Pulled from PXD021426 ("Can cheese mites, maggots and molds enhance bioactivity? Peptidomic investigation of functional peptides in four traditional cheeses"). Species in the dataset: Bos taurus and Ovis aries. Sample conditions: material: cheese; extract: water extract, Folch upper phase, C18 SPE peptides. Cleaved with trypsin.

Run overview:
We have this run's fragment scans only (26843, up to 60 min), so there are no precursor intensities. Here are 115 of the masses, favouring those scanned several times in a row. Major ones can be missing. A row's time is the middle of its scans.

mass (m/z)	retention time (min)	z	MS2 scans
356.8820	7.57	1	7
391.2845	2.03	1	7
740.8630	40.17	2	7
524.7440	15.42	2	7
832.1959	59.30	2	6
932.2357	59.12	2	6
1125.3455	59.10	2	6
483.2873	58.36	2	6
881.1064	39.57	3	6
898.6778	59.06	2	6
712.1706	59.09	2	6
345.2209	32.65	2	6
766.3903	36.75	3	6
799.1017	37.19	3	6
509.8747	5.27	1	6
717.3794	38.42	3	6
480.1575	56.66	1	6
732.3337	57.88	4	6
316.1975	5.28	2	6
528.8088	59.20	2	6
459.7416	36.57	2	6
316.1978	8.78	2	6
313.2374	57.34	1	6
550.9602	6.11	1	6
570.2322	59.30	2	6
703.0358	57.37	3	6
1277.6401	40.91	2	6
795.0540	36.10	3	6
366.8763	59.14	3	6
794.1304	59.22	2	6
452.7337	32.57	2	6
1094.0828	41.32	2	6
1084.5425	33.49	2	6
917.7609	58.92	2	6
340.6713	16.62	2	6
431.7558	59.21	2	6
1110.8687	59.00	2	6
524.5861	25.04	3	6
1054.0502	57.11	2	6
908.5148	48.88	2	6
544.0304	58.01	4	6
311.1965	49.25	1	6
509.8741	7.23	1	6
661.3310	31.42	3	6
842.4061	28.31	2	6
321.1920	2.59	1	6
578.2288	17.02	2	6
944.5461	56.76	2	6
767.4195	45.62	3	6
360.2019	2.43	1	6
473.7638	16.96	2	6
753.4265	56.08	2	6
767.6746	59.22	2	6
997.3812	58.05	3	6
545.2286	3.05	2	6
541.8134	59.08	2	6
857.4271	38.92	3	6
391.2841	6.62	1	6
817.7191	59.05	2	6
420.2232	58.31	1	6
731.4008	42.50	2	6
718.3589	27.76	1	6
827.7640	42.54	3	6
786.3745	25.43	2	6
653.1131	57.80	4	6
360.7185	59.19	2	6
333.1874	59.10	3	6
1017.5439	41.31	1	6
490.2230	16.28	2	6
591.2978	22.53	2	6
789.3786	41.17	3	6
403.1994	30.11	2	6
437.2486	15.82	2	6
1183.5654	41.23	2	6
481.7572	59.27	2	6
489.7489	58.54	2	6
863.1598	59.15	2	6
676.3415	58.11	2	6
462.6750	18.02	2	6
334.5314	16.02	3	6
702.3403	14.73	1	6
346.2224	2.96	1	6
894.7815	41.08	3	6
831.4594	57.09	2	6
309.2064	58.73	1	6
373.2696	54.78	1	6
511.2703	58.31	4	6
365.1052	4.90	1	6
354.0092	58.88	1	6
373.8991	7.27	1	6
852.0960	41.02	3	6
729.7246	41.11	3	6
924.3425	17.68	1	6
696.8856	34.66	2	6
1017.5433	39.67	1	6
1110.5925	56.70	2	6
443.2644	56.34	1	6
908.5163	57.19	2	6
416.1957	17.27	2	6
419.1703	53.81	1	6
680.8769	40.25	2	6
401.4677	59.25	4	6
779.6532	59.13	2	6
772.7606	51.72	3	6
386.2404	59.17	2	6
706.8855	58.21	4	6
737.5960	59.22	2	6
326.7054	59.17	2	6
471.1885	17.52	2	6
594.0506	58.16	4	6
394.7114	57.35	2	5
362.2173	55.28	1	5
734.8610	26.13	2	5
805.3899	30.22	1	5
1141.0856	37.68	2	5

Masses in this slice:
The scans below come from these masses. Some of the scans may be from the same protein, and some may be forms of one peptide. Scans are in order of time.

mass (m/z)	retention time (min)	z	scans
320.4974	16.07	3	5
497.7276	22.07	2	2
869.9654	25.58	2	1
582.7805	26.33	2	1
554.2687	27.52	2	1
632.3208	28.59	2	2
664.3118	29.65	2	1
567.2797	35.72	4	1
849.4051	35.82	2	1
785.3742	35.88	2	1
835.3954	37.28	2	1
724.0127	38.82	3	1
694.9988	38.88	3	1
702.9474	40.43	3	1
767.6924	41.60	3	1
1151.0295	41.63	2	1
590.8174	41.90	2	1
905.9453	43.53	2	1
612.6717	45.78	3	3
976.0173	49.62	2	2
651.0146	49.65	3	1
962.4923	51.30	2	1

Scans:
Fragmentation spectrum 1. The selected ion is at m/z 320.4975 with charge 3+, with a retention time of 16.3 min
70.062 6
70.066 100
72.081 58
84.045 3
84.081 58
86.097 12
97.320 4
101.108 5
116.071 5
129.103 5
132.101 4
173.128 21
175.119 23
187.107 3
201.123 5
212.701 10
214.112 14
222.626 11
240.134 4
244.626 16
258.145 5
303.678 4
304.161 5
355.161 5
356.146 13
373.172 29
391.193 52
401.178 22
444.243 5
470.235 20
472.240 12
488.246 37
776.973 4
Match: KEDVPSER [99%]
From: Alpha-S1-casein (CSN1S1, P02662)
Annotated peaks: imm P = 70.066; imm V = 72.081; imm E-18 = 84.045; imm K-17 = 84.081; a1 = 101.108; y1 = 175.119; b2-18 = 240.134; y4^2 = 244.626; b2 = 258.145; y2 = 304.161; b3-18 = 355.161; b3-17 = 356.146; b3 = 373.172; y3 = 391.193; a4 = 444.243; y4-18 = 470.235; b4 = 472.240; y4 = 488.246

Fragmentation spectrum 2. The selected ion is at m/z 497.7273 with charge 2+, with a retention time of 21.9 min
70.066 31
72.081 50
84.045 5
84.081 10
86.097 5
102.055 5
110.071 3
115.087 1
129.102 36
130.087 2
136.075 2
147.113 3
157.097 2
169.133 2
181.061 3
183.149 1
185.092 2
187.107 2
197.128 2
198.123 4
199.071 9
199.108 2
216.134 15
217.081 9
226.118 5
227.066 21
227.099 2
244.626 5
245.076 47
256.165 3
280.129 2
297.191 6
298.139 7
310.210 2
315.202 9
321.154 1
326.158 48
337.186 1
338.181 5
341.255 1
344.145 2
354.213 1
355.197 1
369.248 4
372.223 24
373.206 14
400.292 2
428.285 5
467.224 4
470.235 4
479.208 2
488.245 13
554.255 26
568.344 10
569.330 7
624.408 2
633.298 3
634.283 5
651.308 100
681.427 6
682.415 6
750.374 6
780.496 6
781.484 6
Match: EDVPSERY [99%]
From: Alpha-S1-casein (CSN1S1, P02662)
Annotated peaks: imm P = 70.066; imm V = 72.081; imm E-18 = 84.045; a1 = 102.055; imm Y = 136.075; int PS-28 = 157.097; int VP-28 = 169.133; int PS = 185.092; int VP = 197.128; a2 = 217.081; b2-18 = 227.066; b2 = 245.076; y2-17 = 321.154; y5^2 = 326.158; y2 = 338.181; b3 = 344.145; y3 = 467.224; int PSER = 470.235; y4 = 554.255; y5-18 = 633.298; y5-17 = 634.283; y5 = 651.308; y6 = 750.374

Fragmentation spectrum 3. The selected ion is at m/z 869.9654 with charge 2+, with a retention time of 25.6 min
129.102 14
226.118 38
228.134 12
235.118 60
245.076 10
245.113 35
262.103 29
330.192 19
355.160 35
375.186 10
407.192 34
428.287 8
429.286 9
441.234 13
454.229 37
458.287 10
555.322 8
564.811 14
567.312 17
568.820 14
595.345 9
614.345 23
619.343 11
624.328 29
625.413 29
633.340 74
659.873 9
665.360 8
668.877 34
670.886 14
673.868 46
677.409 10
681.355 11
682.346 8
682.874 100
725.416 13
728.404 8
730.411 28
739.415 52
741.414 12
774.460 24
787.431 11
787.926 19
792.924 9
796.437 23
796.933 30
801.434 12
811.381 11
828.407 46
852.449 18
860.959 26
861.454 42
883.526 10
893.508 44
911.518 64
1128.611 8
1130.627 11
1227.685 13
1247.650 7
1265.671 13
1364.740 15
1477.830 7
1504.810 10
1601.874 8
Match: HPIKHQGLPQEVLNE [99%]
From: Alpha-S1-casein (CSN1S1, P02662)
Annotated peaks: int PQ = 226.118; int LN = 228.134; b2 = 235.118; y2-17 = 245.076; y2 = 262.103; b3-18 = 330.192; int PQE = 355.160; y3 = 375.186; int PQEV = 454.229; b4-18 = 458.287; int PQEVL = 567.312; b10^2 = 568.820; b5-18 = 595.345; b11-18^2 = 624.328; b11^2 = 633.340; b12-18^2 = 673.868; int PQEVLN = 681.355; b12^2 = 682.874; b13-18^2 = 730.411; b13^2 = 739.415; b6 = 741.414; b14-18^2 = 787.431; b14-17^2 = 787.926; y14-17^2 = 792.924; b14^2 = 796.437; b14^2+i = 796.933; y14^2 = 801.434; y7-17 = 811.381; y7 = 828.407; parent-18^2 = 860.959; parent-17^2 = 861.454; a8 = 883.526; b8-18 = 893.508; b8 = 911.518; b11 = 1265.671; b12 = 1364.740; b13 = 1477.830; y13 = 1504.810; y14 = 1601.874

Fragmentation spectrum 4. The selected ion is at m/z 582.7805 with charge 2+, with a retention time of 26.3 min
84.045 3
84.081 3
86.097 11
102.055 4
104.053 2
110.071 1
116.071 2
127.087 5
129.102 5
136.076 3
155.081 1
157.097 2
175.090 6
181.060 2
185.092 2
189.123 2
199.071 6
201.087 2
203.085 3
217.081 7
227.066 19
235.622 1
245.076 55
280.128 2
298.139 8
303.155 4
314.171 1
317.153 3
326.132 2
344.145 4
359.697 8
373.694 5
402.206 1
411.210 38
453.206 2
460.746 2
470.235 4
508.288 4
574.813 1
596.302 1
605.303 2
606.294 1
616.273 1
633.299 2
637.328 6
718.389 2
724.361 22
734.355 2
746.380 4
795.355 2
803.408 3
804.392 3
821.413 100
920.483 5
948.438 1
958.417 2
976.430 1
Compared with scan 2, this peptide measures about 170.11 Da heavier. The peaks in common include scan 2's b2 and b3. Moved by the same mass, divided by the ion's charge: that scan's y2 to 508.288 (y4 here), y3 to 637.328 (y5 here), y4 to 724.361 (y6 here), y5 to 821.413 (y7 here), y5^2 to 411.210 (y7^2 here).
Match: EDVPSERYLG [99%]
From: Alpha-S1-casein (CSN1S1, P02662)
Annotated peaks: imm E-18 = 84.045; imm L/I = 86.097; a1 = 102.055; imm Y = 136.076; int PS-28 = 157.097; int PS = 185.092; y2 = 189.123; a2 = 217.081; b2-18 = 227.066; b2 = 245.076; b3-18 = 326.132; b3 = 344.145; y7-18^2 = 402.206; y7^2 = 411.210; y8^2 = 460.746; int PSER = 470.235; y4 = 508.288; int PSERY = 633.299; y5 = 637.328; y6 = 724.361; int PSERYL = 746.380; b7-18 = 795.355; y7-18 = 803.408; y7-17 = 804.392; y7 = 821.413; y8 = 920.483; a8 = 948.438; b8-18 = 958.417; b8 = 976.430

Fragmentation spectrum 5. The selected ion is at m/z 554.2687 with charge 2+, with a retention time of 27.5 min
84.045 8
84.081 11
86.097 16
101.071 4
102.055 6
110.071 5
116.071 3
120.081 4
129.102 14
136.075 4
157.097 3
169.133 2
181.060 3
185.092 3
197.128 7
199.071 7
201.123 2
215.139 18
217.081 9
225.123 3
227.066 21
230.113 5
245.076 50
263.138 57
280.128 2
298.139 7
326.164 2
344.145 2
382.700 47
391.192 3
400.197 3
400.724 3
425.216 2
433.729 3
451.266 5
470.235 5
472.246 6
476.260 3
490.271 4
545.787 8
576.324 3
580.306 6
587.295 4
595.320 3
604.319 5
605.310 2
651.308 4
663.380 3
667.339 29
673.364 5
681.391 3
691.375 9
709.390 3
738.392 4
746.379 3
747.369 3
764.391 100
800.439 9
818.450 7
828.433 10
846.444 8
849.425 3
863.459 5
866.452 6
Relative to scan 4, the neutral mass is about 57.02 Da lighter. Recurring here: that scan's b2 and b3. Shifted by that mass, divided by the ion's charge: scan 4's y4 to 451.266 (y3 here), y5 to 580.306 (y4 here), y6 to 667.339 (y5 here), y7 to 764.391 (y6 here), y7^2 to 382.700 (y6^2 here).
Match: EDVPSERYL [99%]
From: Alpha-S1-casein (CSN1S1, P02662)
Annotated peaks: imm E-18 = 84.045; imm L/I = 86.097; a1 = 102.055; imm Y = 136.075; int PS-28 = 157.097; int VP-28 = 169.133; int PS = 185.092; int VP = 197.128; a2 = 217.081; b2-18 = 227.066; b2 = 245.076; b3 = 344.145; y6^2 = 382.700; y3 = 451.266; int PSER = 470.235; y4 = 580.306; y5 = 667.339; y6-18 = 746.379; y6-17 = 747.369; y6 = 764.391; y7 = 863.459

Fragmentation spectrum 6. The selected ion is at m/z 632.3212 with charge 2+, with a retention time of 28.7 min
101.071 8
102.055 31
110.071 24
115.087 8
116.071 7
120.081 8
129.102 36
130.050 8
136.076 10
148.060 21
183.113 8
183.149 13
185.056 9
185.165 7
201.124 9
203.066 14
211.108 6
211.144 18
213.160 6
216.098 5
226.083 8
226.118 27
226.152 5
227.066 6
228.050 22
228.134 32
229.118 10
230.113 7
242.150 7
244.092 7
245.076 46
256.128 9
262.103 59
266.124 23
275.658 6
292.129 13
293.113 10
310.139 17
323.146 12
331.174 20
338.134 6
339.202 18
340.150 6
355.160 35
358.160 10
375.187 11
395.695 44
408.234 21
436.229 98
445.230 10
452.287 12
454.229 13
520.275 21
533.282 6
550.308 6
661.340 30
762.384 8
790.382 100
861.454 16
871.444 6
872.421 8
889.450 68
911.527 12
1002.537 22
Compared with scan 3, the neutral mass is about 475.29 Da lighter. Shared peaks include that scan's y2 and y3. Shifted by that mass, divided by the ion's charge: scan 3's b6 to 266.124 (b2 here), b8 to 436.229 (b4 here), b10^2 to 331.174 (b6^2 here), b11 to 790.382 (b7 here), b11^2 to 395.695 (b7^2 here).
Match: HQGLPQEVLNE [99%]
From: Alpha-S1-casein (CSN1S1, P02662)
Annotated peaks: imm Q = 101.071; imm E = 102.055; imm H = 110.071; y1-18 = 130.050; y1 = 148.060; int LP-28 = 183.149; int VL-28 = 185.165; int EV-28 = 201.124; int EV-18 = 211.108; int LP = 211.144; int VL = 213.160; int PQ = 226.118; int LN = 228.134; int EV = 229.118; y2-18 = 244.092; y2-17 = 245.076; y2 = 262.103; b2 = 266.124; b3 = 323.146; b6^2 = 331.174; int LPQ = 339.202; int PQE = 355.160; y3-17 = 358.160; y3 = 375.187; b7^2 = 395.695; a4 = 408.234; b4 = 436.229; b8^2 = 445.230; int PQEV = 454.229; b5 = 533.282; b6 = 661.340; a7 = 762.384; b7 = 790.382; a8 = 861.454; b8-18 = 871.444; b8-17 = 872.421; b8 = 889.450; b9 = 1002.537

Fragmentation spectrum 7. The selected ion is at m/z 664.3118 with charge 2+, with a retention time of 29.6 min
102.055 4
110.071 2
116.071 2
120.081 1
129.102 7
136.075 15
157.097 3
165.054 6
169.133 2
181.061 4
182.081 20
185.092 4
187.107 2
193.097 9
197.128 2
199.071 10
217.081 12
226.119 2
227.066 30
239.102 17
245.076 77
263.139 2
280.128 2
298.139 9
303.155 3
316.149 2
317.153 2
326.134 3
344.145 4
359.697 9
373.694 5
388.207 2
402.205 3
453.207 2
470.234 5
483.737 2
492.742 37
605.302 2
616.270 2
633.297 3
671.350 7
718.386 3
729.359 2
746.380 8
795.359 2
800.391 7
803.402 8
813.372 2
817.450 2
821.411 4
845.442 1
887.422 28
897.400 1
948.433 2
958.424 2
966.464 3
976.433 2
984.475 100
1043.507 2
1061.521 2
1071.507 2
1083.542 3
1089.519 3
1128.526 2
Relative to scan 4, the neutral mass is about 163.06 Da heavier. Recurring here: scan 4's b2, b3 and b8. Shifted by that mass, divided by the ion's charge: that scan's y4 to 671.350 (y5 here), y5 to 800.391 (y6 here), y6 to 887.422 (y7 here), y7 to 984.475 (y8 here), y7^2 to 492.742 (y8^2 here).
Match: EDVPSERYLGY [99%]
From: Alpha-S1-casein (CSN1S1, P02662)
Annotated peaks: a1 = 102.055; imm Y = 136.075; int PS-28 = 157.097; int VP-28 = 169.133; y1 = 182.081; int PS = 185.092; int VP = 197.128; a2 = 217.081; b2-18 = 227.066; y2 = 239.102; b2 = 245.076; a3 = 316.149; b3-18 = 326.134; b3 = 344.145; int PSER = 470.234; y8-18^2 = 483.737; y8^2 = 492.742; int PSERY = 633.297; y5 = 671.350; int PSERYL = 746.380; b7-18 = 795.359; y6 = 800.391; b7 = 813.372; y7 = 887.422; b8-18 = 958.424; y8-18 = 966.464; b8 = 976.433; y8 = 984.475; a9 = 1061.521; b9-18 = 1071.507; y9 = 1083.542; b9 = 1089.519; b10-18 = 1128.526

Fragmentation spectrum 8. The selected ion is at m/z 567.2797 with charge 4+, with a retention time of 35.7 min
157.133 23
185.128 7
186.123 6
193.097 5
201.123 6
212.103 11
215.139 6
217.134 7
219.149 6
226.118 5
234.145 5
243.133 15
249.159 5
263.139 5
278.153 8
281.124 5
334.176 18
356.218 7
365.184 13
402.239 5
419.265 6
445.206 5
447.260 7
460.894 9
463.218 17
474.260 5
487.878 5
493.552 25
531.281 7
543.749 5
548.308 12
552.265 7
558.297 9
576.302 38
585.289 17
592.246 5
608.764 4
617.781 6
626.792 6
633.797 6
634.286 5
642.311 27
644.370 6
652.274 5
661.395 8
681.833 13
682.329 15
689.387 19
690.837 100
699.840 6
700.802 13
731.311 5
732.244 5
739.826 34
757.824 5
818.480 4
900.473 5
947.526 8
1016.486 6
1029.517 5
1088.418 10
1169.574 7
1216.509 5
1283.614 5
Match: LGYLEIVPNS[+79.9663]AEERLHSMK [99%]
From: a variant or close relative of Alpha-S1-casein (CSN1S1, P02662)
Annotated peaks: int PN = 212.103; int LE-28 = 215.139; int LE = 243.133; y2 = 278.153; b3 = 334.176; int LEI = 356.218; y3 = 365.184; a4 = 419.265; b4 = 447.260; int GYLE = 463.218; y12^3 = 493.552; a5 = 548.308; b5-18 = 558.297; b5 = 576.302; y10-98^2 = 585.289; y11-98^2 = 642.311; a6 = 661.395; b6 = 689.387; y12-98^2 = 690.837; y12-17^2 = 731.311; y12^2 = 739.826; y7 = 900.473; y8 = 1029.517; y10-98 = 1169.574; y11-98 = 1283.614

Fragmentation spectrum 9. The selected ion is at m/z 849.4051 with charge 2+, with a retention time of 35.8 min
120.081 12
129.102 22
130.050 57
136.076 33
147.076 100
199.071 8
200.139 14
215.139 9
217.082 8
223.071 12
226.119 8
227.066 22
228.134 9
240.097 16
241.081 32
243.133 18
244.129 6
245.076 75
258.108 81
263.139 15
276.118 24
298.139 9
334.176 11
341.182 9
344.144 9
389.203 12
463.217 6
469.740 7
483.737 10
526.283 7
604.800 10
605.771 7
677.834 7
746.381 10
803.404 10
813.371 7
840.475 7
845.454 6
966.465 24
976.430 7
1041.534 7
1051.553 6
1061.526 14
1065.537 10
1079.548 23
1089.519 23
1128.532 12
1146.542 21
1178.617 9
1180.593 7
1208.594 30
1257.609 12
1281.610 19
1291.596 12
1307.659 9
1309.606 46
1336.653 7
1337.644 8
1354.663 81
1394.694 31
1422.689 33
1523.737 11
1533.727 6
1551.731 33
Against scan 7, this peptide measures about 370.19 Da heavier. Recurring here: scan 7's b2, b3, b7, b8 and b9. Shifted by that mass, divided by the ion's charge: that scan's y5 to 1041.534 (y8 here), y7 to 1257.609 (y10 here), y8 to 1354.663 (y11 here), y8^2 to 677.834 (y11^2 here).
Match: EDVPSERYLGYLEQ [99%]
From: Alpha-S1-casein (CSN1S1, P02662)
Annotated peaks: y1-17 = 130.050; imm Y = 136.076; y1 = 147.076; int LE-28 = 215.139; a2 = 217.082; b2-18 = 227.066; int LE = 243.133; b2 = 245.076; y2-18 = 258.108; y2 = 276.118; int YLG = 334.176; b3 = 344.144; y3 = 389.203; int GYLE = 463.217; y11^2 = 677.834; int PSERYL = 746.381; b7 = 813.371; b8 = 976.430; y8 = 1041.534; a9 = 1061.526; b9 = 1089.519; b10-18 = 1128.532; b10 = 1146.542; y10 = 1257.609; a11 = 1281.610; b11-18 = 1291.596; b11 = 1309.606; y11-18 = 1336.653; y11-17 = 1337.644; y11 = 1354.663; a12 = 1394.694; b12 = 1422.689; a13 = 1523.737; b13-18 = 1533.727; b13 = 1551.731

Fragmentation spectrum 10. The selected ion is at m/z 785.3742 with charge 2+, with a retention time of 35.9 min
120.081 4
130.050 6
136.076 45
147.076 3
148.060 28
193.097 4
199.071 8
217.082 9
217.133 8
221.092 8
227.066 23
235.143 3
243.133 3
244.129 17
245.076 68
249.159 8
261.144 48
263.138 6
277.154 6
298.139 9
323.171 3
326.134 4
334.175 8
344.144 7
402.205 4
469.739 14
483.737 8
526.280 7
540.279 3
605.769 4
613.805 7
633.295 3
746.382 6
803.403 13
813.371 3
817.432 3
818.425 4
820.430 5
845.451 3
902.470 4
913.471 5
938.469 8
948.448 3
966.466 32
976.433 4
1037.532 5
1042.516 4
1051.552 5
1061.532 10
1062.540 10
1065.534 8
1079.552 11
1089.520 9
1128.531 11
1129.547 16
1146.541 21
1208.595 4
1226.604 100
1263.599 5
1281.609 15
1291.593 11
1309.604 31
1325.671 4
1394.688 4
Against scan 9, this peptide measures about 128.06 Da lighter. Shared peaks include that scan's b2, b3, b7, b8, b9, b10 and b11. Shifted by that mass: that scan's y2 to 148.060 (y1 here), y3 to 261.144 (y2 here), y8 to 913.471 (y7 here), y10 to 1129.547 (y9 here), y11 to 1226.604 (y10 here).
Match: EDVPSERYLGYLE [99%]
From: Alpha-S1-casein (CSN1S1, P02662)
Annotated peaks: y1-18 = 130.050; imm Y = 136.076; y1 = 148.060; int GY-28 = 193.097; a2 = 217.082; int GY = 221.092; b2-18 = 227.066; y2-18 = 243.133; b2 = 245.076; int YL-28 = 249.159; y2 = 261.144; int YL = 277.154; b3-18 = 326.134; int YLG = 334.175; b3 = 344.144; y10^2 = 613.805; int PSERY = 633.295; int PSERYL = 746.382; b7 = 813.371; y7 = 913.471; b8 = 976.433; y8 = 1042.516; a9 = 1061.532; a9+i = 1062.540; b9 = 1089.520; b10-18 = 1128.531; y9 = 1129.547; b10 = 1146.541; y10-18 = 1208.595; y10 = 1226.604; a11 = 1281.609; b11-18 = 1291.593; b11 = 1309.604; y11 = 1325.671

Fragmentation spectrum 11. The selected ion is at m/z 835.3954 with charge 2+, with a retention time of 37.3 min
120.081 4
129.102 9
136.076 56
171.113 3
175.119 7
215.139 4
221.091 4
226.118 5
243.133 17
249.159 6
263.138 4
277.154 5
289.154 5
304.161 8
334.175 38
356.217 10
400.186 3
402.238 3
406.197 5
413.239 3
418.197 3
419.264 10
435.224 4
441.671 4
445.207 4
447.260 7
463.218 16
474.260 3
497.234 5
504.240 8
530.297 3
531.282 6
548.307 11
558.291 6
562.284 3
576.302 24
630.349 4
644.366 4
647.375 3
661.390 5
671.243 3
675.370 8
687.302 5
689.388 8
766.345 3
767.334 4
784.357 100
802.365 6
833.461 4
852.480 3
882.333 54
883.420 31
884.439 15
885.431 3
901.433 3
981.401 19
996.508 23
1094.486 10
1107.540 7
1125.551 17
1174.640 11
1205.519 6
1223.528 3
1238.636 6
Relative to scan 8, the neutral mass is about 596.31 Da lighter. Shared peaks include scan 8's b3, b4, b5 and b6. Moved by the same mass, divided by the ion's charge: that scan's y7 to 304.161 (y2 here), y12^2 to 441.671 (y7^2 here).
Match: LGYLEIVPNS[+79.9663]AEER [99%]
From: a variant or close relative of Alpha-S1-casein (CSN1S1, P02662)
Annotated peaks: imm Y = 136.076; b2 = 171.113; y1 = 175.119; int LE-28 = 215.139; int GY = 221.091; int LE = 243.133; int YL-28 = 249.159; int YL = 277.154; y2 = 304.161; b3 = 334.175; int LEI = 356.217; int YLE = 406.197; a4 = 419.264; y7^2 = 441.671; b4 = 447.260; int GYLE = 463.218; y4 = 504.240; a5 = 548.307; b5-18 = 558.291; b5 = 576.302; a6 = 661.390; y5 = 671.243; y6-98 = 687.302; b6 = 689.388; y7-98 = 784.357; y7 = 882.333; y8-98 = 883.420; y8 = 981.401; y9-98 = 996.508; y9 = 1094.486; y10-98 = 1125.551; y10-18 = 1205.519; y10 = 1223.528; y11-98 = 1238.636

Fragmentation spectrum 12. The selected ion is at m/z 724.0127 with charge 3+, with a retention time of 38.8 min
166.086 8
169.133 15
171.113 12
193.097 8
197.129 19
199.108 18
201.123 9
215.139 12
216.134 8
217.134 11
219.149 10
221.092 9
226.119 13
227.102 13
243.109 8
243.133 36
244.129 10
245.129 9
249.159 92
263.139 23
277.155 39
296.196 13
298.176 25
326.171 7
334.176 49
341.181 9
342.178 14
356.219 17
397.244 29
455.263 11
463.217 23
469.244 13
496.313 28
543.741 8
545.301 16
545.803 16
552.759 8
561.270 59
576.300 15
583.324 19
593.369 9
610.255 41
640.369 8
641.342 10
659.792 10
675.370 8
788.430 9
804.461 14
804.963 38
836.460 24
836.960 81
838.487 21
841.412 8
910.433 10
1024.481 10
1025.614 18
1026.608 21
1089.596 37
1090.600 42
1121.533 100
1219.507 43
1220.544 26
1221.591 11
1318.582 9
Match: YLGYLEIVPNS[+79.9663]AEERLHS [95%]
From: a variant or close relative of Alpha-S1-casein (CSN1S1, P02662)
Annotated peaks: y2 = 243.109; a2 = 249.159; b2 = 277.155; b3 = 334.176; int LEI = 356.219; int GYLE = 463.217; y10-98^2 = 561.270; y10^2 = 610.255; y5 = 641.342; y11^2 = 659.792; y7 = 841.412; y8-98 = 910.433; y9-98 = 1024.481; y10-98 = 1121.533; y10 = 1219.507; y11 = 1318.582

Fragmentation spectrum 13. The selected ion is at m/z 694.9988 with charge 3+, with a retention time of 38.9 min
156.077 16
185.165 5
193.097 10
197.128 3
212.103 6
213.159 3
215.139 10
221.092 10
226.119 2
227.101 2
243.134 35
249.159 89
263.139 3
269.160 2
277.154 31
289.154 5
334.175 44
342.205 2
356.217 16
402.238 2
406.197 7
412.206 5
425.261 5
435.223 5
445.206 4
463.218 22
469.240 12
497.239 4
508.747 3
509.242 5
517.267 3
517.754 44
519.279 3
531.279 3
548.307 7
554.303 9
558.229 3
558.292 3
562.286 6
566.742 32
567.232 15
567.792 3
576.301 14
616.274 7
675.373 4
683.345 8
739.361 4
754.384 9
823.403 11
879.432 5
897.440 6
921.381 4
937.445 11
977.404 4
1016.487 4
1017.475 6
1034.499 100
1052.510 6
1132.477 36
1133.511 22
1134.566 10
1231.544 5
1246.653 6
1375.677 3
Against scan 12, the neutral mass is about 87.04 Da lighter. The peaks in common include that scan's b2 and b3. Moved by the same mass, divided by the ion's charge: scan 12's y5 to 554.303 (y4 here), y7 to 754.384 (y6 here), y10 to 1132.477 (y9 here), y10^2 to 566.742 (y9^2 here), y11 to 1231.544 (y10 here).
Match: YLGYLEIVPNS[+79.9663]AEERLH [99%]
From: a variant or close relative of Alpha-S1-casein (CSN1S1, P02662)
Annotated peaks: y1 = 156.077; int IV-28 = 185.165; int GY-28 = 193.097; int VP = 197.128; int PN = 212.103; int IV = 213.159; int LE-28 = 215.139; int GY = 221.092; int LE = 243.134; a2 = 249.159; y2 = 269.160; b2 = 277.154; b3 = 334.175; int LEI = 356.217; int YLE = 406.197; y7-98^2 = 412.206; y3 = 425.261; int GYLE = 463.218; b4 = 497.239; y9-98^2 = 517.754; int YLEI = 519.279; y4 = 554.303; y9-17^2 = 558.229; y9^2 = 566.742; y10^2 = 616.274; y5 = 683.345; b6 = 739.361; y6 = 754.384; y7-98 = 823.403; y7 = 921.381; y8-98 = 937.445; y9-98 = 1034.499; y9 = 1132.477; y10 = 1231.544; y11-98 = 1246.653

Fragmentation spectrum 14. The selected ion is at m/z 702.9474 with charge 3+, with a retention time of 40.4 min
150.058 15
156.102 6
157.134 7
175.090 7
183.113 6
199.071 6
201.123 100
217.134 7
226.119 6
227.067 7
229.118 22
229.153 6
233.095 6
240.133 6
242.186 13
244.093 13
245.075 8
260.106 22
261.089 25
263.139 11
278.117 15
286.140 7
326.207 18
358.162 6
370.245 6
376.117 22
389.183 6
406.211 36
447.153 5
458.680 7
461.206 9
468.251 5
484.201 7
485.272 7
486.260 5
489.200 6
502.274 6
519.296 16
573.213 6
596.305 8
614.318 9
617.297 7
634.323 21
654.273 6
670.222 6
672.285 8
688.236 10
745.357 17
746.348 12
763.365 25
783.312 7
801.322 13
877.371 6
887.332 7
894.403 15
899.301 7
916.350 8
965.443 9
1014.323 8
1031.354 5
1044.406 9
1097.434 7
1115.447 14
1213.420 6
Match: DIGS[+79.9663]ESTEDQAMEDIKQM [45%] / DIGSES[+79.9663]TEDQAMEDIKQM [45%] / DIGSEST[+79.9663]EDQAMEDIKQM [5%]
Positional isomers that this scan does not fully resolve.
From: Alpha-S1-casein (CSN1S1, P02662)
Annotated peaks (best match): y1 = 150.058; a2 = 201.123; int ED-18 = 227.067; b2 = 229.118; int IK = 242.186; int DQ = 244.093; int ED = 245.075; y2-18 = 260.106; y2-17 = 261.089; y2 = 278.117; b3 = 286.140; int EDI = 358.162; int IKQ = 370.245; int MED = 376.117; y3-17 = 389.183; y3 = 406.211; int AMED = 447.153; b5-98 = 484.201; int DIKQ = 485.272; int MEDI = 489.200; y4-17 = 502.274; y4 = 519.296; y5-17 = 617.297; y5 = 634.323; b7-98 = 672.285; y6-18 = 745.357; y6 = 763.365; b8-98 = 801.322; y7-17 = 877.371; y7 = 894.403; b8 = 899.301; b9-98 = 916.350; y8 = 965.443; b9 = 1014.323; b10-98 = 1044.406; b11-98 = 1115.447; b11 = 1213.420

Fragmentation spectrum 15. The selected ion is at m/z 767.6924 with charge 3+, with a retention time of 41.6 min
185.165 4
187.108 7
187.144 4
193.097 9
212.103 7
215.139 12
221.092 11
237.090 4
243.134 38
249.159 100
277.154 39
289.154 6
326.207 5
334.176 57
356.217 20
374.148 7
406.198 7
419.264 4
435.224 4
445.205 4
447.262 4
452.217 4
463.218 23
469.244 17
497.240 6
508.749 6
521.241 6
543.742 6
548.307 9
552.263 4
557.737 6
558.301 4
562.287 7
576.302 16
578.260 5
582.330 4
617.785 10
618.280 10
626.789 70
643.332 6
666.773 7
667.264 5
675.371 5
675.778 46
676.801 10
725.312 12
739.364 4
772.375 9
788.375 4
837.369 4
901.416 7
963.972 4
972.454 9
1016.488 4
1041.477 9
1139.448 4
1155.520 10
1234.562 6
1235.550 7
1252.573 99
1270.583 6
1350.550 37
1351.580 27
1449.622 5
Relative to scan 12, the neutral mass is about 131.04 Da heavier. The peaks in common include that scan's b2 and b3. Shifted by that mass, divided by the ion's charge: scan 12's y2 to 374.148 (y3 here), y5 to 772.375 (y6 here), y7 to 972.454 (y8 here), y10 to 1350.550 (y11 here), y10^2 to 675.778 (y11^2 here).
Match: YLGYLEIVPNS[+79.9663]AEERLHSM [99%]
From: a variant or close relative of Alpha-S1-casein (CSN1S1, P02662)
Annotated peaks: int GY-28 = 193.097; int PN = 212.103; int LE-28 = 215.139; int GY = 221.092; y2 = 237.090; int LE = 243.134; a2 = 249.159; b2 = 277.154; b3 = 334.176; int LEI = 356.217; y3 = 374.148; int YLE = 406.198; int LGYL = 447.262; int GYLE = 463.218; a4 = 469.244; b4 = 497.240; y9-98^2 = 521.241; y10-98^2 = 578.260; y11-98^2 = 626.789; y5 = 643.332; y11-18^2 = 666.773; y11-17^2 = 667.264; y11^2 = 675.778; y12^2 = 725.312; b6 = 739.364; y6 = 772.375; y14-18^2 = 837.369; y7 = 901.416; y17-98^2 = 963.972; y8 = 972.454; y9-98 = 1041.477; y9 = 1139.448; y10-98 = 1155.520; y11-98 = 1252.573; y11 = 1350.550; y12 = 1449.622

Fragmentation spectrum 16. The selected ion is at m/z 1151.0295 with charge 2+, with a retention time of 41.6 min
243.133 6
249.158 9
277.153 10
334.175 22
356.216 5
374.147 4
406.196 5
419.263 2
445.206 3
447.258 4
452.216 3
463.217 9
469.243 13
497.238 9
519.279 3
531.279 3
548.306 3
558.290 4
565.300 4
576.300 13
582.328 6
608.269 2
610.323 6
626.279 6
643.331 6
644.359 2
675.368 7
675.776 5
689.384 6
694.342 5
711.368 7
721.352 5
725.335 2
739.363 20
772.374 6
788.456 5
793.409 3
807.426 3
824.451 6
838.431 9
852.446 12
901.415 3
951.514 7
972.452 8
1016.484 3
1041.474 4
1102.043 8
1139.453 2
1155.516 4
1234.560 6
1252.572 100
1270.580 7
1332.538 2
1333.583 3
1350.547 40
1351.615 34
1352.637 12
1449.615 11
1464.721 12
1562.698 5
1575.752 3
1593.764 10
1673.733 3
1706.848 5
The same neutral mass as scan 15, at another charge and at about the same time. The peaks in common include scan 15's y5, y6, y7, y8, y9, y11, y11^2 and y12.
Match: YLGYLEIVPNS[+79.9663]AEERLHSM [99%]
From: a variant or close relative of Alpha-S1-casein (CSN1S1, P02662)
Annotated peaks: int LE = 243.133; a2 = 249.158; b2 = 277.153; b3 = 334.175; int LEI = 356.216; y3 = 374.147; int YLE = 406.196; int LGYL = 447.258; int GYLE = 463.217; a4 = 469.243; b4 = 497.238; int YLEI = 519.279; a5 = 582.328; b5 = 610.323; y5 = 643.331; y11^2 = 675.776; a6 = 711.368; b6-18 = 721.352; b6 = 739.363; y6 = 772.374; a7 = 824.451; b7 = 852.446; y7 = 901.415; b8 = 951.514; y8 = 972.452; y9-98 = 1041.474; parent-98^2 = 1102.043; y9 = 1139.453; y10-98 = 1155.516; y11-98 = 1252.572; y11-18 = 1332.538; y11 = 1350.547; y12 = 1449.615; y13-98 = 1464.721; y13 = 1562.698; y14-98 = 1593.764; y14-18 = 1673.733; y15-98 = 1706.848

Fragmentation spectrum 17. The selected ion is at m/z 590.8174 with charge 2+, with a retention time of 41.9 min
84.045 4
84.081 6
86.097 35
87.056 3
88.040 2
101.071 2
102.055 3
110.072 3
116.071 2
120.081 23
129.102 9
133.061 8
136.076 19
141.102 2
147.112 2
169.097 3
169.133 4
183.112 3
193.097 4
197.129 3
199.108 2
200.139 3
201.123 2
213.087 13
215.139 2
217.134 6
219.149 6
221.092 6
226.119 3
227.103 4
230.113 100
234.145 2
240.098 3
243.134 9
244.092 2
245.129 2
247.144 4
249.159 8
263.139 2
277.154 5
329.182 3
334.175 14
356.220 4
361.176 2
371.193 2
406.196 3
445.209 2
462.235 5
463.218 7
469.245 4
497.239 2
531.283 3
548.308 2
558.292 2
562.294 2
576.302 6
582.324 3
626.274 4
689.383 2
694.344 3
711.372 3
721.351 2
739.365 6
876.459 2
Relative to scan 13, the neutral mass is about 902.35 Da lighter. The peaks in common include scan 13's b2, b3, b4 and b6. Moved by the same mass: scan 13's y10 to 329.182 (y3 here).
Match: YLGYLEIVPN [99%]
From: a variant or close relative of Alpha-S1-casein (CSN1S1, P02662)
Annotated peaks: imm E-18 = 84.045; imm L/I = 86.097; imm N = 87.056; imm E = 102.055; y1 = 133.061; imm Y = 136.076; int VP-28 = 169.133; int GY-28 = 193.097; int VP = 197.129; y2-17 = 213.087; int LE-28 = 215.139; int GY = 221.092; y2 = 230.113; int LE = 243.134; a2 = 249.159; b2 = 277.154; y3 = 329.182; b3 = 334.175; int LEI = 356.220; int YLE = 406.196; int GYLE = 463.218; a4 = 469.245; b4 = 497.239; a6 = 711.372; b6-18 = 721.351; b6 = 739.365

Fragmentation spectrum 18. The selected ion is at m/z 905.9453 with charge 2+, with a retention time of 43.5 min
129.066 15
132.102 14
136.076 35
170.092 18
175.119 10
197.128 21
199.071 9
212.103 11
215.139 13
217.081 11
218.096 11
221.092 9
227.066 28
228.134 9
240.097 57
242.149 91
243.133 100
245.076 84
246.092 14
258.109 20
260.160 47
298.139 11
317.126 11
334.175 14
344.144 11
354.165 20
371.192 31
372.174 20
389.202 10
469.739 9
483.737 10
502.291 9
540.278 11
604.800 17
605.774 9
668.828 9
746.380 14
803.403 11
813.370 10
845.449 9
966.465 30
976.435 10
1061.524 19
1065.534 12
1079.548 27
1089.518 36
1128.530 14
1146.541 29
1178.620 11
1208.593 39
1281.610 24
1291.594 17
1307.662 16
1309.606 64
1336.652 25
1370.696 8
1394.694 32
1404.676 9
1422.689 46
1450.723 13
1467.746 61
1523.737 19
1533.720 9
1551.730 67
Relative to scan 9, the neutral mass is about 113.08 Da heavier. Recurring here: that scan's b3, b7, b8, b9, b10, b11, b12 and b13. Moved by the same mass: scan 9's y1 to 260.160 (y2 here), y2 to 389.202 (y3 here), y3 to 502.291 (y4 here), y10 to 1370.696 (y11 here), y11 to 1467.746 (y12 here).
Match: EDVPSERYLGYLEQL [99%]
From: Alpha-S1-casein (CSN1S1, P02662)
Annotated peaks: y1 = 132.102; imm Y = 136.076; int VP = 197.128; a2 = 217.081; int GY = 221.092; b2-18 = 227.066; int EQ-18 = 240.097; y2-18 = 242.149; y2-17 = 243.133; b2 = 245.076; int EQ = 258.109; y2 = 260.160; int YLG = 334.175; b3 = 344.144; y3-18 = 371.192; y3-17 = 372.174; y3 = 389.202; y4 = 502.291; int PSERYL = 746.380; b7 = 813.370; b8 = 976.435; a9 = 1061.524; b9 = 1089.518; b10-18 = 1128.530; b10 = 1146.541; a11 = 1281.610; b11-18 = 1291.594; b11 = 1309.606; y11 = 1370.696; a12 = 1394.694; b12-18 = 1404.676; b12 = 1422.689; y12-17 = 1450.723; y12 = 1467.746; a13 = 1523.737; b13-18 = 1533.720; b13 = 1551.730

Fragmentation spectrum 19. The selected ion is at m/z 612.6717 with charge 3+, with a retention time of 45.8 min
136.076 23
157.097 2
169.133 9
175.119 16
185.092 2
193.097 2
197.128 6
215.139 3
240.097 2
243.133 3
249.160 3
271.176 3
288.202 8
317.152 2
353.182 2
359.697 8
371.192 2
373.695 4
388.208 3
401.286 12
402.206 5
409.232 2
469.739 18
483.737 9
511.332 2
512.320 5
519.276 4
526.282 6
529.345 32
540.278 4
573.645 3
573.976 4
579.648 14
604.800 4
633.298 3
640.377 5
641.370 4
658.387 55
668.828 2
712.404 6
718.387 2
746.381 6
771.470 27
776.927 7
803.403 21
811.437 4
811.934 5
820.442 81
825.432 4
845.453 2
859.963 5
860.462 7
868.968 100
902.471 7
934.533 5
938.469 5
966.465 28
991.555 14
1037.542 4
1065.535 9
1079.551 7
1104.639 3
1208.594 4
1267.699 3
Match: VPSERYLGYLEQLLR [99%]
From: Alpha-S1-casein (CSN1S1, P02662)
Annotated peaks: imm Y = 136.076; int PS-28 = 157.097; a2 = 169.133; y1 = 175.119; int PS = 185.092; b2 = 197.128; int LE-28 = 215.139; int LE = 243.133; y2-17 = 271.176; y2 = 288.202; int LEQ-18 = 353.182; int LEQ = 371.192; y3 = 401.286; y4-18 = 511.332; y4-17 = 512.320; y4 = 529.345; y14^3 = 579.648; int PSERY = 633.298; y5-18 = 640.377; y5 = 658.387; y11^2 = 712.404; int PSERYL = 746.381; y6 = 771.470; y12^2 = 776.927; y13-18^2 = 811.437; y13-17^2 = 811.934; y13^2 = 820.442; b7 = 845.453; y14-18^2 = 859.963; y14-17^2 = 860.462; y14^2 = 868.968; b8 = 902.471; y7 = 934.533; y8 = 991.555; a9 = 1037.542; b9 = 1065.535; y9 = 1104.639; y10 = 1267.699

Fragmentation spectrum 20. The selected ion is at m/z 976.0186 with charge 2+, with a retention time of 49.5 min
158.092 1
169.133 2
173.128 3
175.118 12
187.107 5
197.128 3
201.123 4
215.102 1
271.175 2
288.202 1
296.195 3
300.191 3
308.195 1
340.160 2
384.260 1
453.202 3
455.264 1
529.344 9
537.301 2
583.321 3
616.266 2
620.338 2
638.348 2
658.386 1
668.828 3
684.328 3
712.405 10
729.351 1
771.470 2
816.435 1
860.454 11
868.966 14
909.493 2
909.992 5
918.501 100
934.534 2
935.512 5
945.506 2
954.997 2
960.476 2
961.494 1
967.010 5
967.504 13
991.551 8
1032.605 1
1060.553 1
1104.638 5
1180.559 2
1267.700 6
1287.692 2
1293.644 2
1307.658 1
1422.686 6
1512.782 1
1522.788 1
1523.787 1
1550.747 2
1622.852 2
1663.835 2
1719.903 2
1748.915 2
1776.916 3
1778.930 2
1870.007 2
Compared with scan 19, the neutral mass is about 115.03 Da heavier. Recurring here: that scan's y5, y6, y7, y8, y9, y10, y11^2 and y14^2. Moved by the same mass: that scan's b7 to 960.476 (b8 here), b9 to 1180.559 (b10 here).
Match: DVPSERYLGYLEQLLR [99%]
From: Alpha-S1-casein (CSN1S1, P02662)
Annotated peaks: y1-17 = 158.092; int VP-28 = 169.133; y1 = 175.118; a2 = 187.107; int VP = 197.128; b2 = 215.102; y2-17 = 271.175; y2 = 288.202; y3-17 = 384.260; y4 = 529.344; y5 = 658.386; b6 = 684.328; y11^2 = 712.405; y6 = 771.470; y14-17^2 = 860.454; y14^2 = 868.966; y15-18^2 = 909.493; y15-17^2 = 909.992; y15^2 = 918.501; y7 = 934.534; b8 = 960.476; parent-18^2 = 967.010; parent-17^2 = 967.504; y8 = 991.551; y9 = 1104.638; b10 = 1180.559; y10 = 1267.700; b11 = 1293.644; b12 = 1422.686; b13 = 1550.747; y13-17 = 1622.852; b14 = 1663.835; y14-17 = 1719.903; a15 = 1748.915; b15 = 1776.916

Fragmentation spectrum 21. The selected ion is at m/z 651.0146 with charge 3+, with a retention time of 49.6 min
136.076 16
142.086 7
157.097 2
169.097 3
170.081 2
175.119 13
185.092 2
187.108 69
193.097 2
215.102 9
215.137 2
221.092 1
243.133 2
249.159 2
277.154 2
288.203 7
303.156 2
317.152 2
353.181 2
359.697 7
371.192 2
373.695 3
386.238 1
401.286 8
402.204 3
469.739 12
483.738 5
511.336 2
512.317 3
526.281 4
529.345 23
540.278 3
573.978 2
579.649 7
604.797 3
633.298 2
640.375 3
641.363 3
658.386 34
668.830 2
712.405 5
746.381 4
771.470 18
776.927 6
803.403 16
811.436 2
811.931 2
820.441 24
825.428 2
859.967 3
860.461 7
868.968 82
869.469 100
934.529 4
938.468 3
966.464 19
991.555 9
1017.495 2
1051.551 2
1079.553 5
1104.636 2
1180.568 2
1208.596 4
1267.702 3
Same neutral mass as scan 20, in a different charge state and at about the same time. Shared peaks include scan 20's y5, y6, y7, y8, y9, y10, y11^2 and y14^2.
Match: DVPSERYLGYLEQLLR [99%]
From: Alpha-S1-casein (CSN1S1, P02662)
Annotated peaks: imm Y = 136.076; int PS-28 = 157.097; y1 = 175.119; int PS = 185.092; a2 = 187.108; int GY-28 = 193.097; b2 = 215.102; int LE-28 = 215.137; int GY = 221.092; int LE = 243.133; int YL-28 = 249.159; int YL = 277.154; y2 = 288.203; int LEQ-18 = 353.181; int LEQ = 371.192; y6^2 = 386.238; y3 = 401.286; y4-18 = 511.336; y4-17 = 512.317; y4 = 529.345; y14^3 = 579.649; int PSERY = 633.298; y5-18 = 640.375; y5-17 = 641.363; y5 = 658.386; y11^2 = 712.405; int PSERYL = 746.381; y6 = 771.470; y12^2 = 776.927; y13-18^2 = 811.436; y13-17^2 = 811.931; y13^2 = 820.441; y14-18^2 = 859.967; y14-17^2 = 860.461; y14^2 = 868.968; y14^2+i = 869.469; y7 = 934.529; y8 = 991.555; b9 = 1017.495; y9 = 1104.636; b10 = 1180.568; y10 = 1267.702

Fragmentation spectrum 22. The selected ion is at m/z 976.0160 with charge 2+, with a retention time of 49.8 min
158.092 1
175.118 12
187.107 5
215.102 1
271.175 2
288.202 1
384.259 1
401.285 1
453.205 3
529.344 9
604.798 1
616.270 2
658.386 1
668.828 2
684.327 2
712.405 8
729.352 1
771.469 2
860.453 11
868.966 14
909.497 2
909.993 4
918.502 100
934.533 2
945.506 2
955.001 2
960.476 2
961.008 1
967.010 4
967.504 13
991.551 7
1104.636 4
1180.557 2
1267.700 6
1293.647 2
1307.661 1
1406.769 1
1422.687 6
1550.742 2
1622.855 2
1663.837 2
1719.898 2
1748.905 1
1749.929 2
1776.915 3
Same neutral mass as scan 21, in a different charge state and at about the same time. Shared peaks include that scan's y5, y6, y7, y8, y9, y10, y11^2 and y14^2.
Match: DVPSERYLGYLEQLLR [99%]
From: Alpha-S1-casein (CSN1S1, P02662)
Annotated peaks: y1-17 = 158.092; y1 = 175.118; a2 = 187.107; b2 = 215.102; y2-17 = 271.175; y2 = 288.202; y3-17 = 384.259; y3 = 401.285; y4 = 529.344; y5 = 658.386; b6 = 684.327; y11^2 = 712.405; y6 = 771.469; y14-17^2 = 860.453; y14^2 = 868.966; y15-18^2 = 909.497; y15-17^2 = 909.993; y15^2 = 918.502; y7 = 934.533; b8 = 960.476; parent-18^2 = 967.010; parent-17^2 = 967.504; y8 = 991.551; y9 = 1104.636; b10 = 1180.557; y10 = 1267.700; b11 = 1293.647; y11-17 = 1406.769; b12 = 1422.687; b13 = 1550.742; y13-17 = 1622.855; b14 = 1663.837; y14-17 = 1719.898; a15 = 1748.905; b15 = 1776.915

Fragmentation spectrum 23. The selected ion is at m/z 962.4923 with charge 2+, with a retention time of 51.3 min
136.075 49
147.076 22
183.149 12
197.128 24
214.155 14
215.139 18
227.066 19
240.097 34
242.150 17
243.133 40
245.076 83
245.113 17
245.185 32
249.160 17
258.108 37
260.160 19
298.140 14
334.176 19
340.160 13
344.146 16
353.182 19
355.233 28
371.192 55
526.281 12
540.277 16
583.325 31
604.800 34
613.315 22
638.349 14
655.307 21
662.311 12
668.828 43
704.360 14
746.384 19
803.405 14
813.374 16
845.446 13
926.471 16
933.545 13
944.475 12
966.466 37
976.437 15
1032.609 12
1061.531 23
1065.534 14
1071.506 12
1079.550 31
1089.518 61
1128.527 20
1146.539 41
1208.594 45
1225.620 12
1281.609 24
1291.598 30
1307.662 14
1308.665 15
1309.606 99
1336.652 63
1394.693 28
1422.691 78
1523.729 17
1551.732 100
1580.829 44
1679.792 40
Against scan 18, the neutral mass is about 113.09 Da heavier. Shared peaks include scan 18's b3, b7, b8, b9, b10, b11, b12 and b13. Shifted by that mass: that scan's y12 to 1580.829 (y13 here).
Match: EDVPSERYLGYLEQLL [99%]
From: Alpha-S1-casein (CSN1S1, P02662)
Annotated peaks: imm Y = 136.075; int VP = 197.128; int QL-28 = 214.155; int LE-28 = 215.139; b2-18 = 227.066; int EQ-18 = 240.097; int QL = 242.150; int LE = 243.133; b2 = 245.076; y2 = 245.185; int EQ = 258.108; int YLG = 334.176; b3 = 344.146; int LEQ-18 = 353.182; y3-18 = 355.233; int LEQ = 371.192; b11^2 = 655.307; int PSERYL = 746.384; b7 = 813.374; b8 = 976.437; a9 = 1061.531; b9-18 = 1071.506; b9 = 1089.518; b10-18 = 1128.527; b10 = 1146.539; a11 = 1281.609; b11-18 = 1291.598; b11 = 1309.606; a12 = 1394.693; b12 = 1422.691; a13 = 1523.729; b13 = 1551.732; y13 = 1580.829; b14 = 1679.792

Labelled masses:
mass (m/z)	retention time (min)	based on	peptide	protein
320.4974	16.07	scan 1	KEDVPSER	CSN1S1
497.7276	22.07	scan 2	EDVPSERY	CSN1S1
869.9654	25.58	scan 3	HPIKHQGLPQEVLNE	CSN1S1
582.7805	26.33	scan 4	EDVPSERYLG	CSN1S1
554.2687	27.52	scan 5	EDVPSERYL	CSN1S1
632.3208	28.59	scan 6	HQGLPQEVLNE	CSN1S1
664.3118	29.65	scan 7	EDVPSERYLGY	CSN1S1
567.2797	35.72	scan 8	LGYLEIVPNS[+79.9663]AEERLHSMK	a variant or close relative of CSN1S1
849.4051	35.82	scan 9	EDVPSERYLGYLEQ	CSN1S1
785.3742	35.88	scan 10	EDVPSERYLGYLE	CSN1S1
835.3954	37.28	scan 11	LGYLEIVPNS[+79.9663]AEER	a variant or close relative of CSN1S1
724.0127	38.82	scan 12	YLGYLEIVPNS[+79.9663]AEERLHS	a variant or close relative of CSN1S1
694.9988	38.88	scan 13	YLGYLEIVPNS[+79.9663]AEERLH	a variant or close relative of CSN1S1
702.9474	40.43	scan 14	DIGS[+79.9663]ESTEDQAMEDIKQM (site uncertain)	CSN1S1
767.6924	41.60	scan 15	YLGYLEIVPNS[+79.9663]AEERLHSM	a variant or close relative of CSN1S1
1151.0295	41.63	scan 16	YLGYLEIVPNS[+79.9663]AEERLHSM	a variant or close relative of CSN1S1
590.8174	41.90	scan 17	YLGYLEIVPN	a variant or close relative of CSN1S1
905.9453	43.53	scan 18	EDVPSERYLGYLEQL	CSN1S1
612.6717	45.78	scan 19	VPSERYLGYLEQLLR	CSN1S1
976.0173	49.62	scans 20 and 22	DVPSERYLGYLEQLLR	CSN1S1
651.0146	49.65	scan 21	DVPSERYLGYLEQLLR	CSN1S1
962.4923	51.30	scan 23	EDVPSERYLGYLEQLL	CSN1S1

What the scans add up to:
- Scans 1, 2, 3, 4, 5, 6, 7, 8, 9, 10, 11, 12, 13, 14, 15, 16, 17, 18, 19, 20, 21, 22 and 23: 20 peptides of Alpha-S1-casein (CSN1S1, P02662) or of its close relatives.